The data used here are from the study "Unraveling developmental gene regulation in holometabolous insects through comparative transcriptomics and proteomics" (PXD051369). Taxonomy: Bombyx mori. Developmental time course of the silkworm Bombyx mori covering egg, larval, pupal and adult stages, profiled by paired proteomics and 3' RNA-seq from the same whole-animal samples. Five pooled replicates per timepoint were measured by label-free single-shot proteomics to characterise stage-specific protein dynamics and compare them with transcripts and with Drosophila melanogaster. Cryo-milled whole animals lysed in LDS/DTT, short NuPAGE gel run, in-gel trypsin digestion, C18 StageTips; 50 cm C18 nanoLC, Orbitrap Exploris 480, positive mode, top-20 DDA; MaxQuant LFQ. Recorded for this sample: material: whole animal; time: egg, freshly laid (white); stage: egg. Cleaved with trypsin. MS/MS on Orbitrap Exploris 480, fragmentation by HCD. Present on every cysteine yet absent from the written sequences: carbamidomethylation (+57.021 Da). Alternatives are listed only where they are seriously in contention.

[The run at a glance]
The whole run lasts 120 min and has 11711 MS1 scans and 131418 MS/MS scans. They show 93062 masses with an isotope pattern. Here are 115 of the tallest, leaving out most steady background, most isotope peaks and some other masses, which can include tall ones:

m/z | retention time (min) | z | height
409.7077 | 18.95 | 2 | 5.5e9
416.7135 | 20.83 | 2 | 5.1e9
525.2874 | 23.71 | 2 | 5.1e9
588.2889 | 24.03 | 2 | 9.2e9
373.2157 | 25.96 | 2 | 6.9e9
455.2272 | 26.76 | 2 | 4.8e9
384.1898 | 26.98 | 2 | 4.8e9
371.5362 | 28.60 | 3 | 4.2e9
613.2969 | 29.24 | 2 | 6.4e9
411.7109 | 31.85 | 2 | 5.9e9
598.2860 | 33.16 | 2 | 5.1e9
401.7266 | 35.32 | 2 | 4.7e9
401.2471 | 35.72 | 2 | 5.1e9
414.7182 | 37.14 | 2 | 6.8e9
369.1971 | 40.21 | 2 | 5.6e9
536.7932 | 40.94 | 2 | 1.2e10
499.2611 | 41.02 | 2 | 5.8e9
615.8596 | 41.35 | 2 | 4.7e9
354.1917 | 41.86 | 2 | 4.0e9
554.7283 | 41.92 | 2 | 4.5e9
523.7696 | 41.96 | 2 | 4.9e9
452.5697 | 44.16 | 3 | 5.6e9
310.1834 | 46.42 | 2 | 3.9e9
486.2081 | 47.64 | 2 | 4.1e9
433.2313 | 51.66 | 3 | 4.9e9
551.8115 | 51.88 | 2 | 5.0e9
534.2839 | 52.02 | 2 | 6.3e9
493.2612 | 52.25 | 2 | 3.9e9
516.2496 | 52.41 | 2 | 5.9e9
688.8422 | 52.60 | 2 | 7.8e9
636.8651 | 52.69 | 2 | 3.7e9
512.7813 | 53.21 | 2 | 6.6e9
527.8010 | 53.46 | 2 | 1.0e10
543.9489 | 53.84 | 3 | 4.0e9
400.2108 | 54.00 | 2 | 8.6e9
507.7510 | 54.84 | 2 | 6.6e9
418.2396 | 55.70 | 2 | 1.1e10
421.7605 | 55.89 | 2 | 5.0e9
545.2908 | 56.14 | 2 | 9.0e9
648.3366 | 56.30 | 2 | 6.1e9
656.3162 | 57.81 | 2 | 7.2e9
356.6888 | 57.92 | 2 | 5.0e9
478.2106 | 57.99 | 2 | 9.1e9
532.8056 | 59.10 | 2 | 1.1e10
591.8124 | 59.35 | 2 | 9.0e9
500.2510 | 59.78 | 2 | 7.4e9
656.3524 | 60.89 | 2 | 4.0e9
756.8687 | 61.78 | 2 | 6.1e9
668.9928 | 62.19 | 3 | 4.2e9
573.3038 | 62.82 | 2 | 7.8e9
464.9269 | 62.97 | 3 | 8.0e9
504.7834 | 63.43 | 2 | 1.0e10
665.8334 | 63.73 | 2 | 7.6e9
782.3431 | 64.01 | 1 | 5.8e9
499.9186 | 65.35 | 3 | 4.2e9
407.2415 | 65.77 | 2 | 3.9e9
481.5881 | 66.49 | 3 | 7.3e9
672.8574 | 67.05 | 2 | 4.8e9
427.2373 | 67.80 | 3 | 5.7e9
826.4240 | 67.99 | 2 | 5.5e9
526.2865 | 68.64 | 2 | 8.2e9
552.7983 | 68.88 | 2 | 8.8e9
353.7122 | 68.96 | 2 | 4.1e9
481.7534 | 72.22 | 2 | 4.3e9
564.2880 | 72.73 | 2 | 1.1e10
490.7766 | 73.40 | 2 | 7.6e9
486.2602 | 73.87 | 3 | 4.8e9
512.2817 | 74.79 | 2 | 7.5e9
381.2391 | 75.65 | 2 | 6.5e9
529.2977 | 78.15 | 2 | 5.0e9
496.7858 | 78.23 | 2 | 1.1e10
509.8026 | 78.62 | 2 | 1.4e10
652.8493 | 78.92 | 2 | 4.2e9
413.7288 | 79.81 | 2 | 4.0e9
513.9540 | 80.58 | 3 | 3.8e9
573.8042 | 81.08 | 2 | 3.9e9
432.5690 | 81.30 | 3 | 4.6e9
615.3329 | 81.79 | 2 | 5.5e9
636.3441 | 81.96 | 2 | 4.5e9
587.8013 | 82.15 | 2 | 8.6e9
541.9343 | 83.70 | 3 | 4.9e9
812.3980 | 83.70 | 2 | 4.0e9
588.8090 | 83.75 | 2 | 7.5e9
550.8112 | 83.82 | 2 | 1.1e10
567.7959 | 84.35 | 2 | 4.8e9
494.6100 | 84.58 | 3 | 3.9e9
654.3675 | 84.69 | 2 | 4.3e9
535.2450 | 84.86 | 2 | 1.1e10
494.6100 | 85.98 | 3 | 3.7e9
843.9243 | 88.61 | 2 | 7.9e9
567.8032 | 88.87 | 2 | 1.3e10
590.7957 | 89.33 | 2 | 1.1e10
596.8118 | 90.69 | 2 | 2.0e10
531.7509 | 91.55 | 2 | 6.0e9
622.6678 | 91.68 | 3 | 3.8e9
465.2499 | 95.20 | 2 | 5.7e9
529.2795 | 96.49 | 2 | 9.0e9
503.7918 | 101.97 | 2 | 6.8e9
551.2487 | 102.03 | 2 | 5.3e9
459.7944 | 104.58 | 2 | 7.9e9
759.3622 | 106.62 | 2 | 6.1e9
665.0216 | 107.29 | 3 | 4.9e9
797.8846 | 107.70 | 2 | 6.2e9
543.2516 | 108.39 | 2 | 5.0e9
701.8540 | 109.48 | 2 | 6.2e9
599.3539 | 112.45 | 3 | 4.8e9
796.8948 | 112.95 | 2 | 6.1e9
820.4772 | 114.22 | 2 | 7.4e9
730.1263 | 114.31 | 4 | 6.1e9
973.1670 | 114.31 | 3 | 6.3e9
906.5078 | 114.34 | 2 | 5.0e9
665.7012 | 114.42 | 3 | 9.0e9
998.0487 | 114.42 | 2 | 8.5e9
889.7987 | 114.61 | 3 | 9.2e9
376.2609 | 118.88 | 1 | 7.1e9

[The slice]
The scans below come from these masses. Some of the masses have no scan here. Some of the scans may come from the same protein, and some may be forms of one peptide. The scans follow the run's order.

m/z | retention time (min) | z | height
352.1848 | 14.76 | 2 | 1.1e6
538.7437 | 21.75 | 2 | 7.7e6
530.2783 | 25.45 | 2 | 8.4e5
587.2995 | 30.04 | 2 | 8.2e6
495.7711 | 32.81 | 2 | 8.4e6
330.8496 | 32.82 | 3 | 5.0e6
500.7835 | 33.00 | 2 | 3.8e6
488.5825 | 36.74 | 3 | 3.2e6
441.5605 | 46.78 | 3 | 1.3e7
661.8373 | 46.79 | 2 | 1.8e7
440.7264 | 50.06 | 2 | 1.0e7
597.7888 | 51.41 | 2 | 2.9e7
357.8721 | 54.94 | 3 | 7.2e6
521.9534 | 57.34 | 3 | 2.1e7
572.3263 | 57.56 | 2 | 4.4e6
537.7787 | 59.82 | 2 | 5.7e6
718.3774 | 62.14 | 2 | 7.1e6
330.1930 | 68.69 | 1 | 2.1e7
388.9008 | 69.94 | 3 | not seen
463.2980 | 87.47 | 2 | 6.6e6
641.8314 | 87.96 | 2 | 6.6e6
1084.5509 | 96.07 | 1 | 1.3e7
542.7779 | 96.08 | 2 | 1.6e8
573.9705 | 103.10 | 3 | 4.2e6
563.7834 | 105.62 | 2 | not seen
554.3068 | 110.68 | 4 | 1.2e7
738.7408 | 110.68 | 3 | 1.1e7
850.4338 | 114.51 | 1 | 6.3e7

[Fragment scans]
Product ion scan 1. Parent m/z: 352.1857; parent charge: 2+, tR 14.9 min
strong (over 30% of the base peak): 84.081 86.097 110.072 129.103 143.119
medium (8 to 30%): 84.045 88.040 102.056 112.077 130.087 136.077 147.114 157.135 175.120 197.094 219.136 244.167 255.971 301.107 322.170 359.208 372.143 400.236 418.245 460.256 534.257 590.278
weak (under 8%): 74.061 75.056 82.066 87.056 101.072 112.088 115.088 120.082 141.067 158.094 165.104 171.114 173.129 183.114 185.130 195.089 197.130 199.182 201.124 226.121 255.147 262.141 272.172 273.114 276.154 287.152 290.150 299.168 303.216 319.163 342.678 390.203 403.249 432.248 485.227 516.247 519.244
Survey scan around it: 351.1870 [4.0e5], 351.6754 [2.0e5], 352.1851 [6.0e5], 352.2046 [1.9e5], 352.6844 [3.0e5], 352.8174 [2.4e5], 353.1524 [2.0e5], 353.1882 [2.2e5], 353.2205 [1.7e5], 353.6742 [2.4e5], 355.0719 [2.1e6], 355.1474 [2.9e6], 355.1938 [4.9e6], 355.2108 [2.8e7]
Fragment assignments: 147.114 y1, 262.141 y2, 319.163 y3, 390.203 y4, 519.244 y5, 590.278 y6, 185.130 b2, 129.103 y1-H2O, 130.087 y1-NH3, 157.135 a2, 84.045 immonium E-H2O, 84.081 immonium K-NH3, 86.097 immonium L/I, 88.040 immonium D, 102.056 immonium E
Best hit: LAEAGDK
Est. probability: 95%
Protein: Thioredoxin (778509, A0FDR1)

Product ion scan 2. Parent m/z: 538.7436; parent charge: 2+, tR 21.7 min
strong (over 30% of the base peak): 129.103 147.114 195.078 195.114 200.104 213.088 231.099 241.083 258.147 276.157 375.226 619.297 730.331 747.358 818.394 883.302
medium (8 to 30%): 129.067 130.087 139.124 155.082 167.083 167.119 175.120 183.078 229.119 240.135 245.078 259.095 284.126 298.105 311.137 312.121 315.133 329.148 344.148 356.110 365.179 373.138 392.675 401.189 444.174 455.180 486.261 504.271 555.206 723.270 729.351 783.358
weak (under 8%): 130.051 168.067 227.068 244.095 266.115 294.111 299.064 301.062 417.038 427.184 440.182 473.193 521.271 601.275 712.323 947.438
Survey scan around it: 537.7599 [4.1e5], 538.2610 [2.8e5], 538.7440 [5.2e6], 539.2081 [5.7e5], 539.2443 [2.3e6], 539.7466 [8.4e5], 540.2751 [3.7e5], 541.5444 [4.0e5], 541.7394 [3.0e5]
Fragment assignments: 147.114 y1, 276.157 y2, 375.226 y3, 504.271 y4, 619.297 y5, 747.358 y6, 818.394 y7, 947.438 y8, 259.095 b2, 129.103 y1-H2O, 130.087 y1-NH3, 258.147 y2-H2O, 486.261 y4-H2O, 729.351 y6-H2O, 730.331 y6-NH3, 365.179 y6-H2O++, 401.189 y7-NH3++, 241.083 b2-H2O, 312.121 b3-H2O, 440.182 b4-H2O, 555.206 b5-H2O, 231.099 a2, 200.104 int AQ, 227.068 int DE-H2O, 229.119 int EV, 244.095 int QD, 245.078 int DE, 311.137 int EAQ-H2O, 315.133 int AQD, 329.148 int EAQ, 344.148 int DEV, 373.138 int QDE, 444.174 int EAQD, 473.193 int DEVE
Best hit: EEAQDEVEK
Est. probability: 99%
Protein: V-type proton ATPase subunit G (692985, Q2F5J4)

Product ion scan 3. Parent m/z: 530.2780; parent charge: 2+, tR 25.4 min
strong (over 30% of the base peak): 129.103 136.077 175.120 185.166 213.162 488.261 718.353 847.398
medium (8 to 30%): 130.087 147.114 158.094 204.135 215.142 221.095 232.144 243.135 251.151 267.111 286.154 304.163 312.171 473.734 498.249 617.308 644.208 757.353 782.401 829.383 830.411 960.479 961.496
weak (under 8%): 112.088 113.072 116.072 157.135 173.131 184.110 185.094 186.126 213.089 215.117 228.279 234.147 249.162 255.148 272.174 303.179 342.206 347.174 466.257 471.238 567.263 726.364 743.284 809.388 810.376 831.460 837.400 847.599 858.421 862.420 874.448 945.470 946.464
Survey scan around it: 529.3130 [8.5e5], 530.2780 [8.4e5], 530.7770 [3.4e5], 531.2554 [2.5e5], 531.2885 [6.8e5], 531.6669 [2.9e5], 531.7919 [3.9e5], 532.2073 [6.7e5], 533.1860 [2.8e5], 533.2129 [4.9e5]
Fragment assignments: 175.120 y1, 303.179 y2, 488.261 y4, 617.308 y5, 718.353 y6, 847.398 y7, 960.479 y8, 213.162 b2, 342.206 b3, 158.094 y1-NH3, 286.154 y2-NH3, 471.238 y4-NH3, 829.383 y7-H2O, 185.166 a2, 215.142 int LE-CO, 243.135 int LE, 112.088 immonium R-NH3
Best hit: VLETEGQQR
Est. probability: 99%
Protein: Transforming acidic coiled-coil-containing protein C-terminal domain-containing protein (A0A8R2M7A6)

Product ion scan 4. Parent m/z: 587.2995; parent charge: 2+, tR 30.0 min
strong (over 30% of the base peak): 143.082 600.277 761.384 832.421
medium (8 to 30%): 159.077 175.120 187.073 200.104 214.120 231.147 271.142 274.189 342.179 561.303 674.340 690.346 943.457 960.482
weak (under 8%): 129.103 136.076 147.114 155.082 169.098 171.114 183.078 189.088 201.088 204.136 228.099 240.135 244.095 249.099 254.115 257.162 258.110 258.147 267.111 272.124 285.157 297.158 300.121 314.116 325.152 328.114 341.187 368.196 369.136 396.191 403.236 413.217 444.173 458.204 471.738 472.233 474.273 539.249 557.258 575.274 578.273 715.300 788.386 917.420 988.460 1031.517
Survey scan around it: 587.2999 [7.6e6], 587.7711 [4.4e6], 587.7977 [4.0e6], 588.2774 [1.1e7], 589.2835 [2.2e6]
Fragment assignments: 175.120 y1, 274.189 y2, 403.236 y3, 474.273 y4, 561.303 y5, 690.346 y6, 761.384 y7, 832.421 y8, 960.482 y9, 1031.517 y10, 143.082 b2, 214.120 b3, 342.179 b4, 413.217 b5, 257.162 y2-NH3, 943.457 y9-NH3, 471.738 y9-H2O++, 472.233 y9-NH3++, 325.152 b4-NH3, 396.191 b5-NH3, 159.077 int SA, 183.078 int AE-H2O, 200.104 int AQ, 201.088 int AE, 254.115 int AAE-H2O, 271.142 int AAQ, 272.124 int AAE
Best hit: AAAQAAESAEVR
Est. probability: 99%
Protein: Talin-1 (A0A8R2M506)
Looks chimeric with: DAAENPDDVTK, charge 2, m/z 587.77; its peaks: 147.114 y1, 187.073 b2, 258.110 b3, 674.340 y6, 788.386 y7, 988.460 y9

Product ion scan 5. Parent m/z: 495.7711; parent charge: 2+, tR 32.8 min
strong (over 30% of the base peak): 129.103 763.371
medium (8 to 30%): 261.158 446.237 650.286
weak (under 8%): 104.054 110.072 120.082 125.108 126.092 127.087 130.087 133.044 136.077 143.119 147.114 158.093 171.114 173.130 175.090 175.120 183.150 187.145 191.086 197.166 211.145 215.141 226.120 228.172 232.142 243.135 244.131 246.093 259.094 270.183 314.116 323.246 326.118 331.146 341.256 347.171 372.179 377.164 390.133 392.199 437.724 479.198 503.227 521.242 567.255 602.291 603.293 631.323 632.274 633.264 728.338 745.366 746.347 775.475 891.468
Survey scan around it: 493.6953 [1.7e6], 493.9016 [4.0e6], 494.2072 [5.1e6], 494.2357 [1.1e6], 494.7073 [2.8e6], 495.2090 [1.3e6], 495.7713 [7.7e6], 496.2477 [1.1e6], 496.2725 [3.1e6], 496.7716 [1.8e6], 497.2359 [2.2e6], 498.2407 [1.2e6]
Fragment assignments: 147.114 y1, 261.158 y2, 392.199 y3, 521.242 y4, 650.286 y5, 763.371 y6, 891.468 y7, 446.237 y7++, 228.172 b2, 341.256 b3, 129.103 y1-H2O, 130.087 y1-NH3, 244.131 y2-NH3, 503.227 y4-H2O, 632.274 y5-H2O, 633.264 y5-NH3, 745.366 y6-H2O, 746.347 y6-NH3, 437.724 y7-NH3++, 211.145 b2-NH3, 323.246 b3-H2O, 372.179 int IEE, 390.133 int EEM, 104.054 immonium M
Best hit: VKIEEMNK
Est. probability: 99%
Protein: V-type proton ATPase subunit G (692985, Q2F5J4)

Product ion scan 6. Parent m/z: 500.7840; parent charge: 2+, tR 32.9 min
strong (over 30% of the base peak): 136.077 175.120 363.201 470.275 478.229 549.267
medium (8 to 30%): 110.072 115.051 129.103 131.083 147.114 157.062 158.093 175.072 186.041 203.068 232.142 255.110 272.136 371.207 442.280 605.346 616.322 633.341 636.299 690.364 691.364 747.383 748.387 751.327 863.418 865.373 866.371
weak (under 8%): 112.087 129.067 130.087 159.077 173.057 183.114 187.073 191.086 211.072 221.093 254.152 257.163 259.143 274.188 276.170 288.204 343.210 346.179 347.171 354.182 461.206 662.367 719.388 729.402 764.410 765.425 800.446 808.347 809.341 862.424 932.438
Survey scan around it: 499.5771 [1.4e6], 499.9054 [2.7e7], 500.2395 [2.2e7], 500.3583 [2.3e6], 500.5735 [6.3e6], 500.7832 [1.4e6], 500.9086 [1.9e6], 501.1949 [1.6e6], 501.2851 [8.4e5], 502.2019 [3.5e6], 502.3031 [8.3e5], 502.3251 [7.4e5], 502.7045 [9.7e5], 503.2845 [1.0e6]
Fragment assignments: 175.120 y1, 616.322 y5, 729.402 y6, 800.446 y7, 158.093 y1-NH3, 183.114 b2-H2O, 254.152 b3-H2O, 112.087 immonium R-NH3
Best hit: LSAIAQNQR
Est. probability: 75%
Protein: Talin-1 (A0A8R2M506), if the peptide is right
Looks chimeric with: DRVVYGGNSADSTR, charge 3, m/z 499.58; its peaks: 272.136 b2, 363.201 y3, 371.207 b3, 470.275 b4, 478.229 y4, 549.267 y5, 636.299 y6, 747.383 b7

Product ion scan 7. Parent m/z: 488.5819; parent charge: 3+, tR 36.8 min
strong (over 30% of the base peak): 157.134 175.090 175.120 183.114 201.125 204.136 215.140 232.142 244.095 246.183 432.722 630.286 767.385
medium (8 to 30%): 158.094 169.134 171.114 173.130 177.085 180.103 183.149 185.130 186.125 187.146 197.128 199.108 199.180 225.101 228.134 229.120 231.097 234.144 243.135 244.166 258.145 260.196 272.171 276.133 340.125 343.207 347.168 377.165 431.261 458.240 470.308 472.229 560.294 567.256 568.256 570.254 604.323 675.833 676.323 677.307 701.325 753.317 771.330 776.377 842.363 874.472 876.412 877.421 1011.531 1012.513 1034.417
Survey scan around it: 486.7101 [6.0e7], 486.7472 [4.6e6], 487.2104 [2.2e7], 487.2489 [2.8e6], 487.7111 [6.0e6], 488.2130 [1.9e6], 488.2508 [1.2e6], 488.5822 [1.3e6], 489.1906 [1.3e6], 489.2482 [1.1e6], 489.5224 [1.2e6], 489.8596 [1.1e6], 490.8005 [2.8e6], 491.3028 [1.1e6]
Fragment assignments: 204.136 y2, 431.261 y4, 874.472 y8, 1011.531 y9, 675.833 y12++, 229.120 b2, 677.307 b6, 186.125 y2-H2O, 201.125 a2
Best hit: IDSHHSNLENLGK
Est. probability: 90%
Protein: Tudor and KH domain-containing protein homolog (PAPI, H9JD76)

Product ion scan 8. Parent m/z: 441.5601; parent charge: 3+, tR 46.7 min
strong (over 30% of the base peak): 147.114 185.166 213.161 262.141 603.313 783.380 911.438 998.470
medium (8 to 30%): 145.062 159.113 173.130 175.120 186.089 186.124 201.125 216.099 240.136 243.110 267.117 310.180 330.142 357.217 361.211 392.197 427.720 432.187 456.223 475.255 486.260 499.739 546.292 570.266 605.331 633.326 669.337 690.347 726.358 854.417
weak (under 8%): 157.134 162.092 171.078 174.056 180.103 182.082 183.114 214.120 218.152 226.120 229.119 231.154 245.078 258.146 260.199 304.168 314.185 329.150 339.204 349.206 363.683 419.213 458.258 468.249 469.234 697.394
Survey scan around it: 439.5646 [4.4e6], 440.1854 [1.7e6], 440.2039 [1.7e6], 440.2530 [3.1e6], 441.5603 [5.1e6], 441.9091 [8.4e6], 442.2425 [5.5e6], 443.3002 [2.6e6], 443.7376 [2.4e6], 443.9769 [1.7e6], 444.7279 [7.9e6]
Fragment assignments: 147.114 y1, 262.141 y2, 361.211 y3, 475.255 y4, 546.292 y5, 603.313 y6, 690.347 y7, 419.213 y8++, 357.217 b3, 486.260 b4, 633.326 b5, 339.204 b3-H2O, 468.249 b4-H2O, 469.234 b4-NH3, 605.331 a5, 216.099 int SGA, 243.110 int GAN, 329.150 int NVD, 330.142 int SGAN
Best hit: KLDEFSGANVDK
Est. probability: 99%
Protein: Thioredoxin (778509, A0FDR1)
Looks chimeric with: IVLSGAGGVEHER, charge 3, m/z 441.91; its peaks: 175.120 y1, 213.161 b2, 570.266 y4, 669.337 y5, 726.358 y6, 783.380 y7, 854.417 y8, 911.438 y9, 998.470 y10

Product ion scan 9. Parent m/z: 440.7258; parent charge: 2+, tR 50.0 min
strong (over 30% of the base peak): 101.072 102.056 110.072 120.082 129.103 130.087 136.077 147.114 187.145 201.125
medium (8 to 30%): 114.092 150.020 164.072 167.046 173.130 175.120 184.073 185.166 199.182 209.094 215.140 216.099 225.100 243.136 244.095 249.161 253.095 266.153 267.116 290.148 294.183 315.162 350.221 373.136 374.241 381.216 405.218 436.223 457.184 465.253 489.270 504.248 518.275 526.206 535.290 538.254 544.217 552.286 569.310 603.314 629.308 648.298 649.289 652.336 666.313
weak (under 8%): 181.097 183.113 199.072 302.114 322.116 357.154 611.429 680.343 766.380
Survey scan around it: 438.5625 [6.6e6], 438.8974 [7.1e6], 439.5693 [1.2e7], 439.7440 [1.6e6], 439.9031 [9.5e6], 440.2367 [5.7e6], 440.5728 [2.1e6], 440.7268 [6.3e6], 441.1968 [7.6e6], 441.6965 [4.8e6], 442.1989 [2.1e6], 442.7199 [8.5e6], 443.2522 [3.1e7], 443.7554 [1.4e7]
Fragment assignments: 147.114 y1, 294.183 y2, 538.254 y4, 666.313 y5, 215.140 b2, 129.103 y1-H2O, 130.087 y1-NH3, 405.218 y3-H2O, 648.298 y5-H2O, 649.289 y5-NH3, 187.145 a2, 373.136 int QDE, 101.072 immonium Q, 102.056 immonium E, 120.082 immonium F
Best hit: TLQDEFK
Est. probability: 95%
Protein: Tudor and KH domain-containing protein homolog (PAPI, H9JD76)

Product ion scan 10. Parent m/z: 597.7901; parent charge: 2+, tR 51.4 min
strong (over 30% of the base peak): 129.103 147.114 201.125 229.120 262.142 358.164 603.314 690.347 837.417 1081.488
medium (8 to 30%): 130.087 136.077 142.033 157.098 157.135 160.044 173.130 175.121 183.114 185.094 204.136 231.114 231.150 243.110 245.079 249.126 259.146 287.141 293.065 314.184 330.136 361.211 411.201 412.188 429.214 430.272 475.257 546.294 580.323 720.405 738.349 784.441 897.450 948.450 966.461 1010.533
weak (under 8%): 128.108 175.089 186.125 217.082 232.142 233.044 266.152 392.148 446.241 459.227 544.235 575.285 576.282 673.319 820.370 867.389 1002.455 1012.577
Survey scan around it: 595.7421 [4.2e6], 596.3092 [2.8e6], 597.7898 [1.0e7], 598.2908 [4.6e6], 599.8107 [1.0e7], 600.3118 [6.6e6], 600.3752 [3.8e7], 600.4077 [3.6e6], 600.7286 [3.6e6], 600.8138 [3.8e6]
Compared with scan 8, this peptide measures about 128.09 Da lighter. The peaks in common include that scan's y1, y2, y3, y4, y5, y6 and y7. Moved by the same mass: that scan's b3 to 229.120 (b2 here), b4 to 358.164 (b3 here).
Fragment assignments: 147.114 y1, 262.142 y2, 361.211 y3, 475.257 y4, 546.294 y5, 603.314 y6, 690.347 y7, 837.417 y8, 966.461 y9, 1081.488 y10, 229.120 b2, 358.164 b3, 129.103 y1-H2O, 130.087 y1-NH3, 673.319 y7-NH3, 948.450 y9-H2O, 201.125 a2, 217.082 int DE-CO, 243.110 int GAN, 245.079 int DE, 392.148 int DEF
Best hit: LDEFSGANVDK
Est. probability: 99%
Protein: Thioredoxin (778509, A0FDR1)

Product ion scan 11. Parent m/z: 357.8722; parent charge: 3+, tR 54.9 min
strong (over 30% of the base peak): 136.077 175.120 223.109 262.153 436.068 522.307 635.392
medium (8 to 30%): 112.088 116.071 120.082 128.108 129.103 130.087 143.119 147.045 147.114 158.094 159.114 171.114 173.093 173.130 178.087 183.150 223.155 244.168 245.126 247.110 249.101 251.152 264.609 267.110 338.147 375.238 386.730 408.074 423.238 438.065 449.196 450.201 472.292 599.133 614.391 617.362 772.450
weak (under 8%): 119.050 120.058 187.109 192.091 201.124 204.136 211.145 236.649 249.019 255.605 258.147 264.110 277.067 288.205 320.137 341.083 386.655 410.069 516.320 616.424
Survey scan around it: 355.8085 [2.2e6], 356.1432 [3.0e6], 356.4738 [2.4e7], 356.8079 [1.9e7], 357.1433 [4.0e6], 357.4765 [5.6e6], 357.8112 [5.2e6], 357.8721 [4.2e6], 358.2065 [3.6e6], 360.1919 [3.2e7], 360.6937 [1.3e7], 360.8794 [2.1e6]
Fragment assignments: 175.120 y1, 423.238 y3, 522.307 y4, 635.392 y5, 772.450 y6, 386.730 y6++, 171.114 b2, 158.094 y1-NH3, 143.119 a2, 320.137 int AEH-H2O, 338.147 int AEH, 112.088 immonium R-NH3, 120.082 immonium F
Best hit: VAEHLVTFR
Est. probability: 99%
Protein: Tudor and KH domain-containing protein homolog (PAPI, H9JD76)

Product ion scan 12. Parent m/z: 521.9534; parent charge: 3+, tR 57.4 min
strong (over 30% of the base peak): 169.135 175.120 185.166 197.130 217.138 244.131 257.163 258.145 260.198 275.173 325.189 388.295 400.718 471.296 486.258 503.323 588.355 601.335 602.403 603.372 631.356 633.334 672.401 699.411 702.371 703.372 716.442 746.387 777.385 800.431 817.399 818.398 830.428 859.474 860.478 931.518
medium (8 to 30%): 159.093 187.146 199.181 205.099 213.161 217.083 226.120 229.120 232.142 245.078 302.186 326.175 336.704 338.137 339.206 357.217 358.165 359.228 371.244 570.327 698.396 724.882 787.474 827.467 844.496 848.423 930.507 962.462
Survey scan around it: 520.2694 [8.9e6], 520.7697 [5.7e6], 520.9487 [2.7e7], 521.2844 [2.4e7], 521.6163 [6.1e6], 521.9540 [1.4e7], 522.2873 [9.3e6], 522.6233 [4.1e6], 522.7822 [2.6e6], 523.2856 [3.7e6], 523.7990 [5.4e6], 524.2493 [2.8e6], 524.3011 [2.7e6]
Compared with scan 8, this peptide measures about 241.18 Da heavier. Recurring here: that scan's b3, b4 and b5. Shifted by that mass: scan 8's y1 to 388.295 (y3 here), y2 to 503.323 (y4 here), y4 to 716.442 (y6 here), y5 to 787.474 (y7 here), y6 to 844.496 (y8 here).
Fragment assignments: 260.198 y2, 388.295 y3, 503.323 y4, 716.442 y6, 787.474 y7, 844.496 y8, 357.217 b3, 486.258 b4, 633.334 b5, 777.385 b7, 848.423 b8, 962.462 b9, 699.411 y6-NH3, 827.467 y8-NH3, 339.206 b3-H2O, 358.165 int LDE
Best hit: KLDEFSGANVDKLK
Est. probability: 98%
Protein: Thioredoxin (778509, A0FDR1)
Looks chimeric with: ITRPYLDACPVQK, charge 3, m/z 520.95; its peaks: 275.173 y2, 371.244 b3, 471.296 y4, 702.371 y6, 817.399 y7, 859.474 b7, 930.507 b8

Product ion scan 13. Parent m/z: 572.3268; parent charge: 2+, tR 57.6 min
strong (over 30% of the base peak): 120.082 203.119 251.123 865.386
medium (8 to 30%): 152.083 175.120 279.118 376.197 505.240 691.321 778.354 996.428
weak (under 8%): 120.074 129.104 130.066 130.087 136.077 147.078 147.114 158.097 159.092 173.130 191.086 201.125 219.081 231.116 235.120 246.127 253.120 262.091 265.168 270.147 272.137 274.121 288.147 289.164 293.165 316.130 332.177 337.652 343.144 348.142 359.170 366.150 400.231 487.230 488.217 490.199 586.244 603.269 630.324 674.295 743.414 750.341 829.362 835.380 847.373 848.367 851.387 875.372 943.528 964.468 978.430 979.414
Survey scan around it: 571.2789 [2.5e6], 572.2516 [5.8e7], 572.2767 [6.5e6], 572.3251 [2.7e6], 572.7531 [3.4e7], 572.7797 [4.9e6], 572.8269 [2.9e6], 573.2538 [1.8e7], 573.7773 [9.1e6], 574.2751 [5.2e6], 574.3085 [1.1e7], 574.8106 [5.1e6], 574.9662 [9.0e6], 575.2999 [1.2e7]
Fragment assignments: 175.120 y1, 400.231 y3, 630.324 y5, 743.414 y6, 943.528 y8, 201.125 b2, 270.147 b3-H2O, 173.130 a2
Best hit: VTSILTEPQR
Est. probability: 90%
Protein: Talin-1 (A0A8R2M506)
Looks chimeric with: FMSSWESNR, charge 2, m/z 572.25; its peaks: 279.118 b2, 289.164 y2, 366.150 b3, 376.197 y3, 505.240 y4, 691.321 y5, 778.354 y6, 865.386 y7, 996.428 y8

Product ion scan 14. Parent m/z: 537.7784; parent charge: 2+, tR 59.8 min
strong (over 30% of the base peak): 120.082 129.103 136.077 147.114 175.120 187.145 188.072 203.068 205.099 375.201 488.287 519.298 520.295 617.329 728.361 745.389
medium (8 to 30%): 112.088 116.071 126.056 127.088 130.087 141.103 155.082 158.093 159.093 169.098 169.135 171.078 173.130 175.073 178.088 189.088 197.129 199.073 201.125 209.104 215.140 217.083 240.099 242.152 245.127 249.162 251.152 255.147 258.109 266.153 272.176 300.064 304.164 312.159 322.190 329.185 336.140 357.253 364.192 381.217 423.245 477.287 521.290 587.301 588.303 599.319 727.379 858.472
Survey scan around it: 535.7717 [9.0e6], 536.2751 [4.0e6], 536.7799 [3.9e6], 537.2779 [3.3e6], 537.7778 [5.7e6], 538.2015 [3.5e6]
Fragment assignments: 175.120 y1, 304.164 y2, 375.201 y3, 488.287 y4, 617.329 y5, 745.389 y6, 858.472 y7, 217.083 b2, 158.093 y1-NH3, 599.319 y5-H2O, 727.379 y6-H2O, 728.361 y6-NH3, 364.192 y6-H2O++, 199.073 b2-H2O, 312.159 b3-H2O, 189.088 a2, 329.185 int SLQ, 112.088 immonium R-NH3
Best hit: ESLQELAER
Est. probability: 99%
Protein: Talin-1 (A0A8R2M506)

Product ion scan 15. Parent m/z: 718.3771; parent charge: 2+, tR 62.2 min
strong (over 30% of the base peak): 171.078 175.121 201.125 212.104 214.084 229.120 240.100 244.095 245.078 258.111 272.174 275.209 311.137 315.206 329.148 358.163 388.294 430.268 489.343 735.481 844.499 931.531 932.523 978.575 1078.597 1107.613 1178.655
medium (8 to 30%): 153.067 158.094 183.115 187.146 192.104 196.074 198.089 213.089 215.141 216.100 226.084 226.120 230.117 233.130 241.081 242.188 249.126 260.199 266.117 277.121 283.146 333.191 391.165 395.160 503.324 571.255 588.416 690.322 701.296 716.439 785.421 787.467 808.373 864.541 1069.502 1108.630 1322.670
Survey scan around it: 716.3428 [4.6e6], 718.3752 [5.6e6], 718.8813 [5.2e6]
Against scan 12, the neutral mass is about 128.10 Da lighter. The peaks in common include scan 12's y2, y3, y4, y6, y7 and y8. Shifted by that mass: that scan's b3 to 229.120 (b2 here), b4 to 358.163 (b3 here).
Fragment assignments: 260.199 y2, 388.294 y3, 503.324 y4, 716.439 y6, 787.467 y7, 844.499 y8, 931.531 y9, 1078.597 y10, 1322.670 y12, 229.120 b2, 358.163 b3, 242.188 y2-H2O, 201.125 a2, 198.089 int SGA-H2O, 216.100 int SGA, 329.148 int NVD
Best hit: LDEFSGANVDKLK
Est. probability: 99%
Protein: Thioredoxin (778509, A0FDR1)

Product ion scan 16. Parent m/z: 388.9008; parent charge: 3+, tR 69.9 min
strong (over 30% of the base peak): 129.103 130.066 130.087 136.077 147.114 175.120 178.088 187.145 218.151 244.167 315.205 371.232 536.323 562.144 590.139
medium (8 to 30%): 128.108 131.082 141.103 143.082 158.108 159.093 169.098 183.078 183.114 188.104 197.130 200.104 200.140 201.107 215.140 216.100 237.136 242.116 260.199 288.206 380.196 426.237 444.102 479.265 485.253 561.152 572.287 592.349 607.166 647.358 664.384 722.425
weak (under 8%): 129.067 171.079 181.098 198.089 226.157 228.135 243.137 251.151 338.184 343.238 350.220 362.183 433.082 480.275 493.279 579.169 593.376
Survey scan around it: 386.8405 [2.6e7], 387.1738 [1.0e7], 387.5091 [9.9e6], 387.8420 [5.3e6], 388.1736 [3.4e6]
Fragment assignments: 147.114 y1, 244.167 y2, 343.238 y3, 593.376 y5, 722.425 y6, 228.135 b2, 129.103 y1-H2O, 130.087 y1-NH3, 226.157 y2-H2O, 200.140 a2
Best hit: INTIEIHVPK selected as M+1
Est. probability: 99%
Protein: Tudor and KH domain-containing protein homolog (PAPI, H9JD76)

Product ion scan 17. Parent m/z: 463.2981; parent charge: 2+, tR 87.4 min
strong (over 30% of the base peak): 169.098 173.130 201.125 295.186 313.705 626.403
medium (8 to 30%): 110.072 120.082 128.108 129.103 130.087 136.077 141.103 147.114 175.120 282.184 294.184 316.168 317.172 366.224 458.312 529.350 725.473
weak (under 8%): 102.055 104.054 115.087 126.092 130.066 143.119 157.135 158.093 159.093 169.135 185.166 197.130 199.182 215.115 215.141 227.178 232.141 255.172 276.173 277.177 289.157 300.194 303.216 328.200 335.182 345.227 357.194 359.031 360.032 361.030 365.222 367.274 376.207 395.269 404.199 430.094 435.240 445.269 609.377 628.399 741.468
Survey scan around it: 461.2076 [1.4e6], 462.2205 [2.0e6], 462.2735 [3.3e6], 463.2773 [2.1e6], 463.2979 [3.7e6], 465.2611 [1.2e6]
Fragment assignments: 175.120 y1, 232.141 y2, 345.227 y3, 458.312 y4, 529.350 y5, 626.403 y6, 313.705 y6++, 725.473 y7, 201.125 b2, 300.194 b3, 158.093 y1-NH3, 215.115 y2-NH3, 328.200 y3-NH3, 609.377 y6-NH3, 282.184 b3-H2O, 173.130 a2, 141.103 int PA-CO, 169.098 int PA, 169.135 int VP-CO, 197.130 int VP, 199.182 int LI-CO, 227.178 int LI, 395.269 int PALI
Best hit: SIVPALIGR
Est. probability: 99%
Protein: Tudor and KH domain-containing protein homolog (PAPI, H9JD76)

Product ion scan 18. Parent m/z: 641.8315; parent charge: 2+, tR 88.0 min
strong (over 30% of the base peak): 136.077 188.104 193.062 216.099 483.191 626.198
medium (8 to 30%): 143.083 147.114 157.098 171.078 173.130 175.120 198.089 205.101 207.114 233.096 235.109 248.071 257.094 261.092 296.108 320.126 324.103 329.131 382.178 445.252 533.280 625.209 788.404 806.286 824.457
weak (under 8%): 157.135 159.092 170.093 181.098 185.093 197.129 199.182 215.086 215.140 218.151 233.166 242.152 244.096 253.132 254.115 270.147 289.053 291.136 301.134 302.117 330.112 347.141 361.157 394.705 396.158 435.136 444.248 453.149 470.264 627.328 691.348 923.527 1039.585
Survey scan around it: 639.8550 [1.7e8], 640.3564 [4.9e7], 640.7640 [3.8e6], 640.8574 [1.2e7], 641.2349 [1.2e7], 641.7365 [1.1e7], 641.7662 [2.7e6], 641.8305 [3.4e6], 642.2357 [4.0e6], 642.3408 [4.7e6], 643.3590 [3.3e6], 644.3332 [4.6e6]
Fragment assignments: 147.114 y1, 533.280 y5, 691.348 y7, 788.404 y8, 394.705 y8++, 235.109 b2, 382.178 b3, 207.114 a2, 136.077 immonium Y
Best hit: AYFLPSAPASMK
Est. probability: 99%
Protein: Uncharacterized protein (A0A8R2QY38)

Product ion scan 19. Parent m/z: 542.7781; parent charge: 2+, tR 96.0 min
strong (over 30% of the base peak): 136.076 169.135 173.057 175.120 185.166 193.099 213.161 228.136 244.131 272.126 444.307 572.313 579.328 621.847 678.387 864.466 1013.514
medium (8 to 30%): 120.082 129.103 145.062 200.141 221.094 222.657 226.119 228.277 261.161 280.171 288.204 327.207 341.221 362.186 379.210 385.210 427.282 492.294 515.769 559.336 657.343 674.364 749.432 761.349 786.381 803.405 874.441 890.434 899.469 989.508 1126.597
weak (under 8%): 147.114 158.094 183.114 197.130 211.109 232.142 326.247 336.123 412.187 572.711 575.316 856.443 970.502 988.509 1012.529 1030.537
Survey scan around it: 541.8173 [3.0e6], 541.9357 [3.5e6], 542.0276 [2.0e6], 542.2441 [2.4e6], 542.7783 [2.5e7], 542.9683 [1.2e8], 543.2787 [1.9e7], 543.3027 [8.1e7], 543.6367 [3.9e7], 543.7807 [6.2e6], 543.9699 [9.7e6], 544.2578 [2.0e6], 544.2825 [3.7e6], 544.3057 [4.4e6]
Fragment assignments: 175.120 y1, 232.142 y2, 379.210 y3, 492.294 y4, 579.328 y5, 749.432 y7, 864.466 y8, 221.094 b2, 336.123 b3, 158.094 y1-NH3, 362.186 y3-NH3, 193.099 a2, 120.082 immonium F, 136.076 immonium Y
Best hit: GYDGLSLFGR
Est. probability: 99%
Protein: Chorion early B (BmCho-2, A0A0K2S2Q6)
Looks chimeric with: DGVLVINIEDDRIR, charge 3, m/z 542.97; its peaks: 173.057 b2, 272.126 b3, 288.204 y2, 385.210 b4, 444.307 y3, 559.336 y4, 674.364 y5, 803.405 y6, 1030.537 y8

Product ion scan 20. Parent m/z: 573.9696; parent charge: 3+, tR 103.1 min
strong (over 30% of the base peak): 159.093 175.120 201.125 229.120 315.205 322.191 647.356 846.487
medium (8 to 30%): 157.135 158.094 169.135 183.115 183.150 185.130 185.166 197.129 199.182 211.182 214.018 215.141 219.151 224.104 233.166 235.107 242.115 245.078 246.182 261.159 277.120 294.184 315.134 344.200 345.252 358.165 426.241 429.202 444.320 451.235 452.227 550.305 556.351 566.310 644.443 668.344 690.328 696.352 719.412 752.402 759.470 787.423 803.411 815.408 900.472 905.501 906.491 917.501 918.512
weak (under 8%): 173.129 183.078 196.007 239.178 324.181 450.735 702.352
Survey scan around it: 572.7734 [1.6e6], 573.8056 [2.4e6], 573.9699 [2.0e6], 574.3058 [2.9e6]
Fragment assignments: 246.182 y2, 345.252 y3, 173.129 y3++, 444.320 y4, 644.443 y6, 759.470 y7, 846.487 y8, 803.411 y15++, 229.120 b2, 358.165 b3, 201.125 a2, 429.202 int DEIA
Best hit: LDEIAAEMSDSIVVVK selected as M+1
Est. probability: 99%
Protein: Thioredoxin (778509, A0FDR1)

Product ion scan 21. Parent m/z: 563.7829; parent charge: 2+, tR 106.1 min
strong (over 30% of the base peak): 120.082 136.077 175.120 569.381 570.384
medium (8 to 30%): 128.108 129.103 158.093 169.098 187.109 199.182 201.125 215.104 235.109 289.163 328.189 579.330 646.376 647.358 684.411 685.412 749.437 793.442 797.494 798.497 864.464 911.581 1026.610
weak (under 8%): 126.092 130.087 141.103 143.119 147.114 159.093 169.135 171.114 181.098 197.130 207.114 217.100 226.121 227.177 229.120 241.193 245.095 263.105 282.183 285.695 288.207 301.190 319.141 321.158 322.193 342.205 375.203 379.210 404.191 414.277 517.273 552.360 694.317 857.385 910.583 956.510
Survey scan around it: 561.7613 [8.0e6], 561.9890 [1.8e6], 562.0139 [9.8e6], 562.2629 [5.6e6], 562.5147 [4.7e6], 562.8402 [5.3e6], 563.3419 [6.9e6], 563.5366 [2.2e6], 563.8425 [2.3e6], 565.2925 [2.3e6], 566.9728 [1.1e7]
Compared with scan 19, this peptide measures about 42.01 Da heavier. Shared peaks include scan 19's y1, y3, y5, y7 and y8. Shifted by that mass: scan 19's b2 to 263.105.
Fragment assignments: 175.120 y1, 379.210 y3, 579.330 y5, 749.437 y7, 864.464 y8, 263.105 b2, 158.093 y1-NH3, 245.095 b2-H2O, 235.109 a2, 120.082 immonium F, 136.077 immonium Y
Best hit: [Acetyl]-GYDGLSLFGR
Est. probability: 60%
Protein: Chorion early B (BmCho-2, A0A0K2S2Q6), if the peptide is right

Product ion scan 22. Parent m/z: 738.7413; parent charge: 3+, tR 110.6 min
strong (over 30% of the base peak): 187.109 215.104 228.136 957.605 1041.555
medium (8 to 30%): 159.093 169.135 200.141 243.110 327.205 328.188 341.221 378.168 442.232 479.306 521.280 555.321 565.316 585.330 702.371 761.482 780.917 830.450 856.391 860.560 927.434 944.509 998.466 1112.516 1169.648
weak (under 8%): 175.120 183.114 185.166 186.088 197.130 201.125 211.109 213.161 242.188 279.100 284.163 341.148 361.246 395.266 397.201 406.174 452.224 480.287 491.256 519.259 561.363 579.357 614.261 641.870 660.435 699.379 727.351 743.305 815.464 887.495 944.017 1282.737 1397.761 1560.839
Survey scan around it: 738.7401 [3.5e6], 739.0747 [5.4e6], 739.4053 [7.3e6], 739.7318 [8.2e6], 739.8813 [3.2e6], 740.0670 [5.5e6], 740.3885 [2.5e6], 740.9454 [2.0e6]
Fragment assignments: 175.120 y1, 452.224 y3, 565.316 y4, 702.371 y5, 815.464 y6, 944.509 y7, 1041.555 y8, 521.280 y8++, 1169.648 y9, 585.330 y9++, 1282.737 y10, 641.870 y10++, 1397.761 y11, 699.379 y11++, 1560.839 y12, 780.917 y12++, 830.450 y13++, 944.017 y15++, 215.104 b2, 328.188 b3, 442.232 b4, 555.321 b5, 187.109 a2, 185.166 int VL-CO, 200.141 int LN-CO, 213.161 int VL, 228.136 int LN, 242.188 int IK, 279.100 int YD, 327.205 int VLN, 341.221 int LNL, 378.168 int VYD, 491.256 int LVYD
Best hit: DVLNLVYDIKPELHINYR
Est. probability: 99%
Protein: V-type proton ATPase subunit G (692985, Q2F5J4)
Looks chimeric with: LPNECLEAANFPVTVTVTLK, charge 3, m/z 739.40; its peaks: 361.246 y3, 561.363 y5, 614.261 b5, 660.435 y6, 727.351 b6, 761.482 y7, 856.391 b7, 927.434 b8, 957.605 y9, 998.466 b9, 1112.516 b10

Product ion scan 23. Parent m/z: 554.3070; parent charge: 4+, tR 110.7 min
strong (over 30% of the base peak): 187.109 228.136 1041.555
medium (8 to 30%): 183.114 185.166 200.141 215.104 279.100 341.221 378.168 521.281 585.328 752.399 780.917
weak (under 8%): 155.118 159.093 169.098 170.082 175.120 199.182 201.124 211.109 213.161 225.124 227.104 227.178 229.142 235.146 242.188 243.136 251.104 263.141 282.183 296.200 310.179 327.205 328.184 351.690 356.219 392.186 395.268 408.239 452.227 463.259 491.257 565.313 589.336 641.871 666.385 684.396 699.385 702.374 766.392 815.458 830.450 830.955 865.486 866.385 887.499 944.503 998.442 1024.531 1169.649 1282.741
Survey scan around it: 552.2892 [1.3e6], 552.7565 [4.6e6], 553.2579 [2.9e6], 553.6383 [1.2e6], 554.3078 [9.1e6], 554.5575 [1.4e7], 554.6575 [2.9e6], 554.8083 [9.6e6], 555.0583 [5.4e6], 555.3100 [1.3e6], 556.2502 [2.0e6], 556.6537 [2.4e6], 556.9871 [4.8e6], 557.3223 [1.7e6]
The same neutral mass as scan 22, at another charge and at about the same time. The peaks in common include scan 22's y8++, y9, y9++, y10, y10++, y11++, y12++ and y13++.
Fragment assignments: 175.120 y1, 452.227 y3, 565.313 y4, 702.374 y5, 351.690 y5++, 815.458 y6, 944.503 y7, 1041.555 y8, 521.281 y8++, 1169.649 y9, 585.328 y9++, 1282.741 y10, 641.871 y10++, 699.385 y11++, 780.917 y12++, 830.450 y13++, 215.104 b2, 1024.531 y8-NH3, 310.179 b3-H2O, 187.109 a2, 185.166 int VL-CO, 200.141 int LN-CO, 213.161 int VL, 225.124 int EL-H2O, 227.104 int PE, 228.136 int LN, 235.146 int VY-CO, 242.188 int IK, 243.136 int EL, 251.104 int YD-CO, 263.141 int VY, 279.100 int YD, 327.205 int VLN, 341.221 int LNL, 378.168 int VYD, 392.186 int YDI, 491.257 int LVYD, 830.955 y13++ 13C
Best hit: DVLNLVYDIKPELHINYR
Est. probability: 99%
Protein: V-type proton ATPase subunit G (692985, Q2F5J4)
Looks chimeric with: ILEVTQILYSNIQK, charge 3, m/z 554.66; its peaks: 227.178 b2, 356.219 b3, 589.336 y5, 684.396 b6, 752.399 y6, 865.486 y7

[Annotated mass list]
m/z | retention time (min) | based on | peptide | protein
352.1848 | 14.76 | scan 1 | LAEAGDK | Thioredoxin (A0FDR1)
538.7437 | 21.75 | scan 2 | EEAQDEVEK | V-type proton ATPase subunit G (Q2F5J4)
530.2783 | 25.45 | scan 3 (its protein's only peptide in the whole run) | VLETEGQQR | Transforming acidic coiled-coil-containing protein C-terminal domain-containing protein (A0A8R2M7A6) (rests on one peptide)
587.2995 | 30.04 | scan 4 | AAAQAAESAEVR | Talin-1 (A0A8R2M506)
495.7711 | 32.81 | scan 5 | VKIEEMNK | V-type proton ATPase subunit G (Q2F5J4)
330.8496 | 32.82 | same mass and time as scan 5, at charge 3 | VKIEEMNK | V-type proton ATPase subunit G (Q2F5J4)
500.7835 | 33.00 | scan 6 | LSAIAQNQR (uncertain) | Talin-1 (A0A8R2M506), if the peptide is right
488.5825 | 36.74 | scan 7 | IDSHHSNLENLGK | PAPI
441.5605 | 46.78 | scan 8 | KLDEFSGANVDK | Thioredoxin (A0FDR1)
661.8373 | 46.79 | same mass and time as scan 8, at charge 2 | KLDEFSGANVDK | Thioredoxin (A0FDR1)
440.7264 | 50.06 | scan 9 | TLQDEFK | PAPI
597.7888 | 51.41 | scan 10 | LDEFSGANVDK | Thioredoxin (A0FDR1)
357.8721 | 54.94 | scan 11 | VAEHLVTFR | PAPI
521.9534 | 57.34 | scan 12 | KLDEFSGANVDKLK | Thioredoxin (A0FDR1)
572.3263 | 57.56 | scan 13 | VTSILTEPQR | Talin-1 (A0A8R2M506)
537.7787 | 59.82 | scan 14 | ESLQELAER | Talin-1 (A0A8R2M506)
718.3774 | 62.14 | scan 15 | LDEFSGANVDKLK | Thioredoxin (A0FDR1)
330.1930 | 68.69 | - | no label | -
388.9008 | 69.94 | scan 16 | INTIEIHVPK selected as M+1 | PAPI
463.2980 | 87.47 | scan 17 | SIVPALIGR | PAPI
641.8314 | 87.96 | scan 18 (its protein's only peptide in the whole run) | AYFLPSAPASMK | Uncharacterized protein (A0A8R2QY38) (rests on one peptide)
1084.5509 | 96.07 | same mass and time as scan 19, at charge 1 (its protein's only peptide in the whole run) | GYDGLSLFGR | BmCho-2 (rests on one peptide)
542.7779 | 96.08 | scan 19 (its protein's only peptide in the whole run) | GYDGLSLFGR | BmCho-2 (rests on one peptide)
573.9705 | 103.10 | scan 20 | LDEIAAEMSDSIVVVK selected as M+1 | Thioredoxin (A0FDR1)
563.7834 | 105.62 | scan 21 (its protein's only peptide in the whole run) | [Acetyl]-GYDGLSLFGR (uncertain) | BmCho-2, if the peptide is right (rests on one peptide)
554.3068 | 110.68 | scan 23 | DVLNLVYDIKPELHINYR | V-type proton ATPase subunit G (Q2F5J4)
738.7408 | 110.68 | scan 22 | DVLNLVYDIKPELHINYR | V-type proton ATPase subunit G (Q2F5J4)
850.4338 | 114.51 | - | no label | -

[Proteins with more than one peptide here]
- Scans 1, 8, 10, 12, 15 and 20: 6 peptides of Thioredoxin (778509, A0FDR1). These scans cover residues 15-21, 42-57 and 86-99 of its 106 residues.
- Scans 2, 5, 22 and 23: 3 peptides of V-type proton ATPase subunit G (692985, Q2F5J4). These scans cover residues 38-46, 79-86 and 98-115 of its 117 residues.
- Scans 4, 13 and 14: 3 peptides of Talin-1 (A0A8R2M506). These scans cover residues 507-516, 1815-1823 and 2809-2820 of its 3601 residues. Scan 6 may belong here too.
- Scans 7, 9, 11, 16 and 17: 5 peptides of Tudor and KH domain-containing protein homolog (PAPI, H9JD76). These scans cover residues 46-64, 164-172, 600-606 and 612-624 of its 629 residues.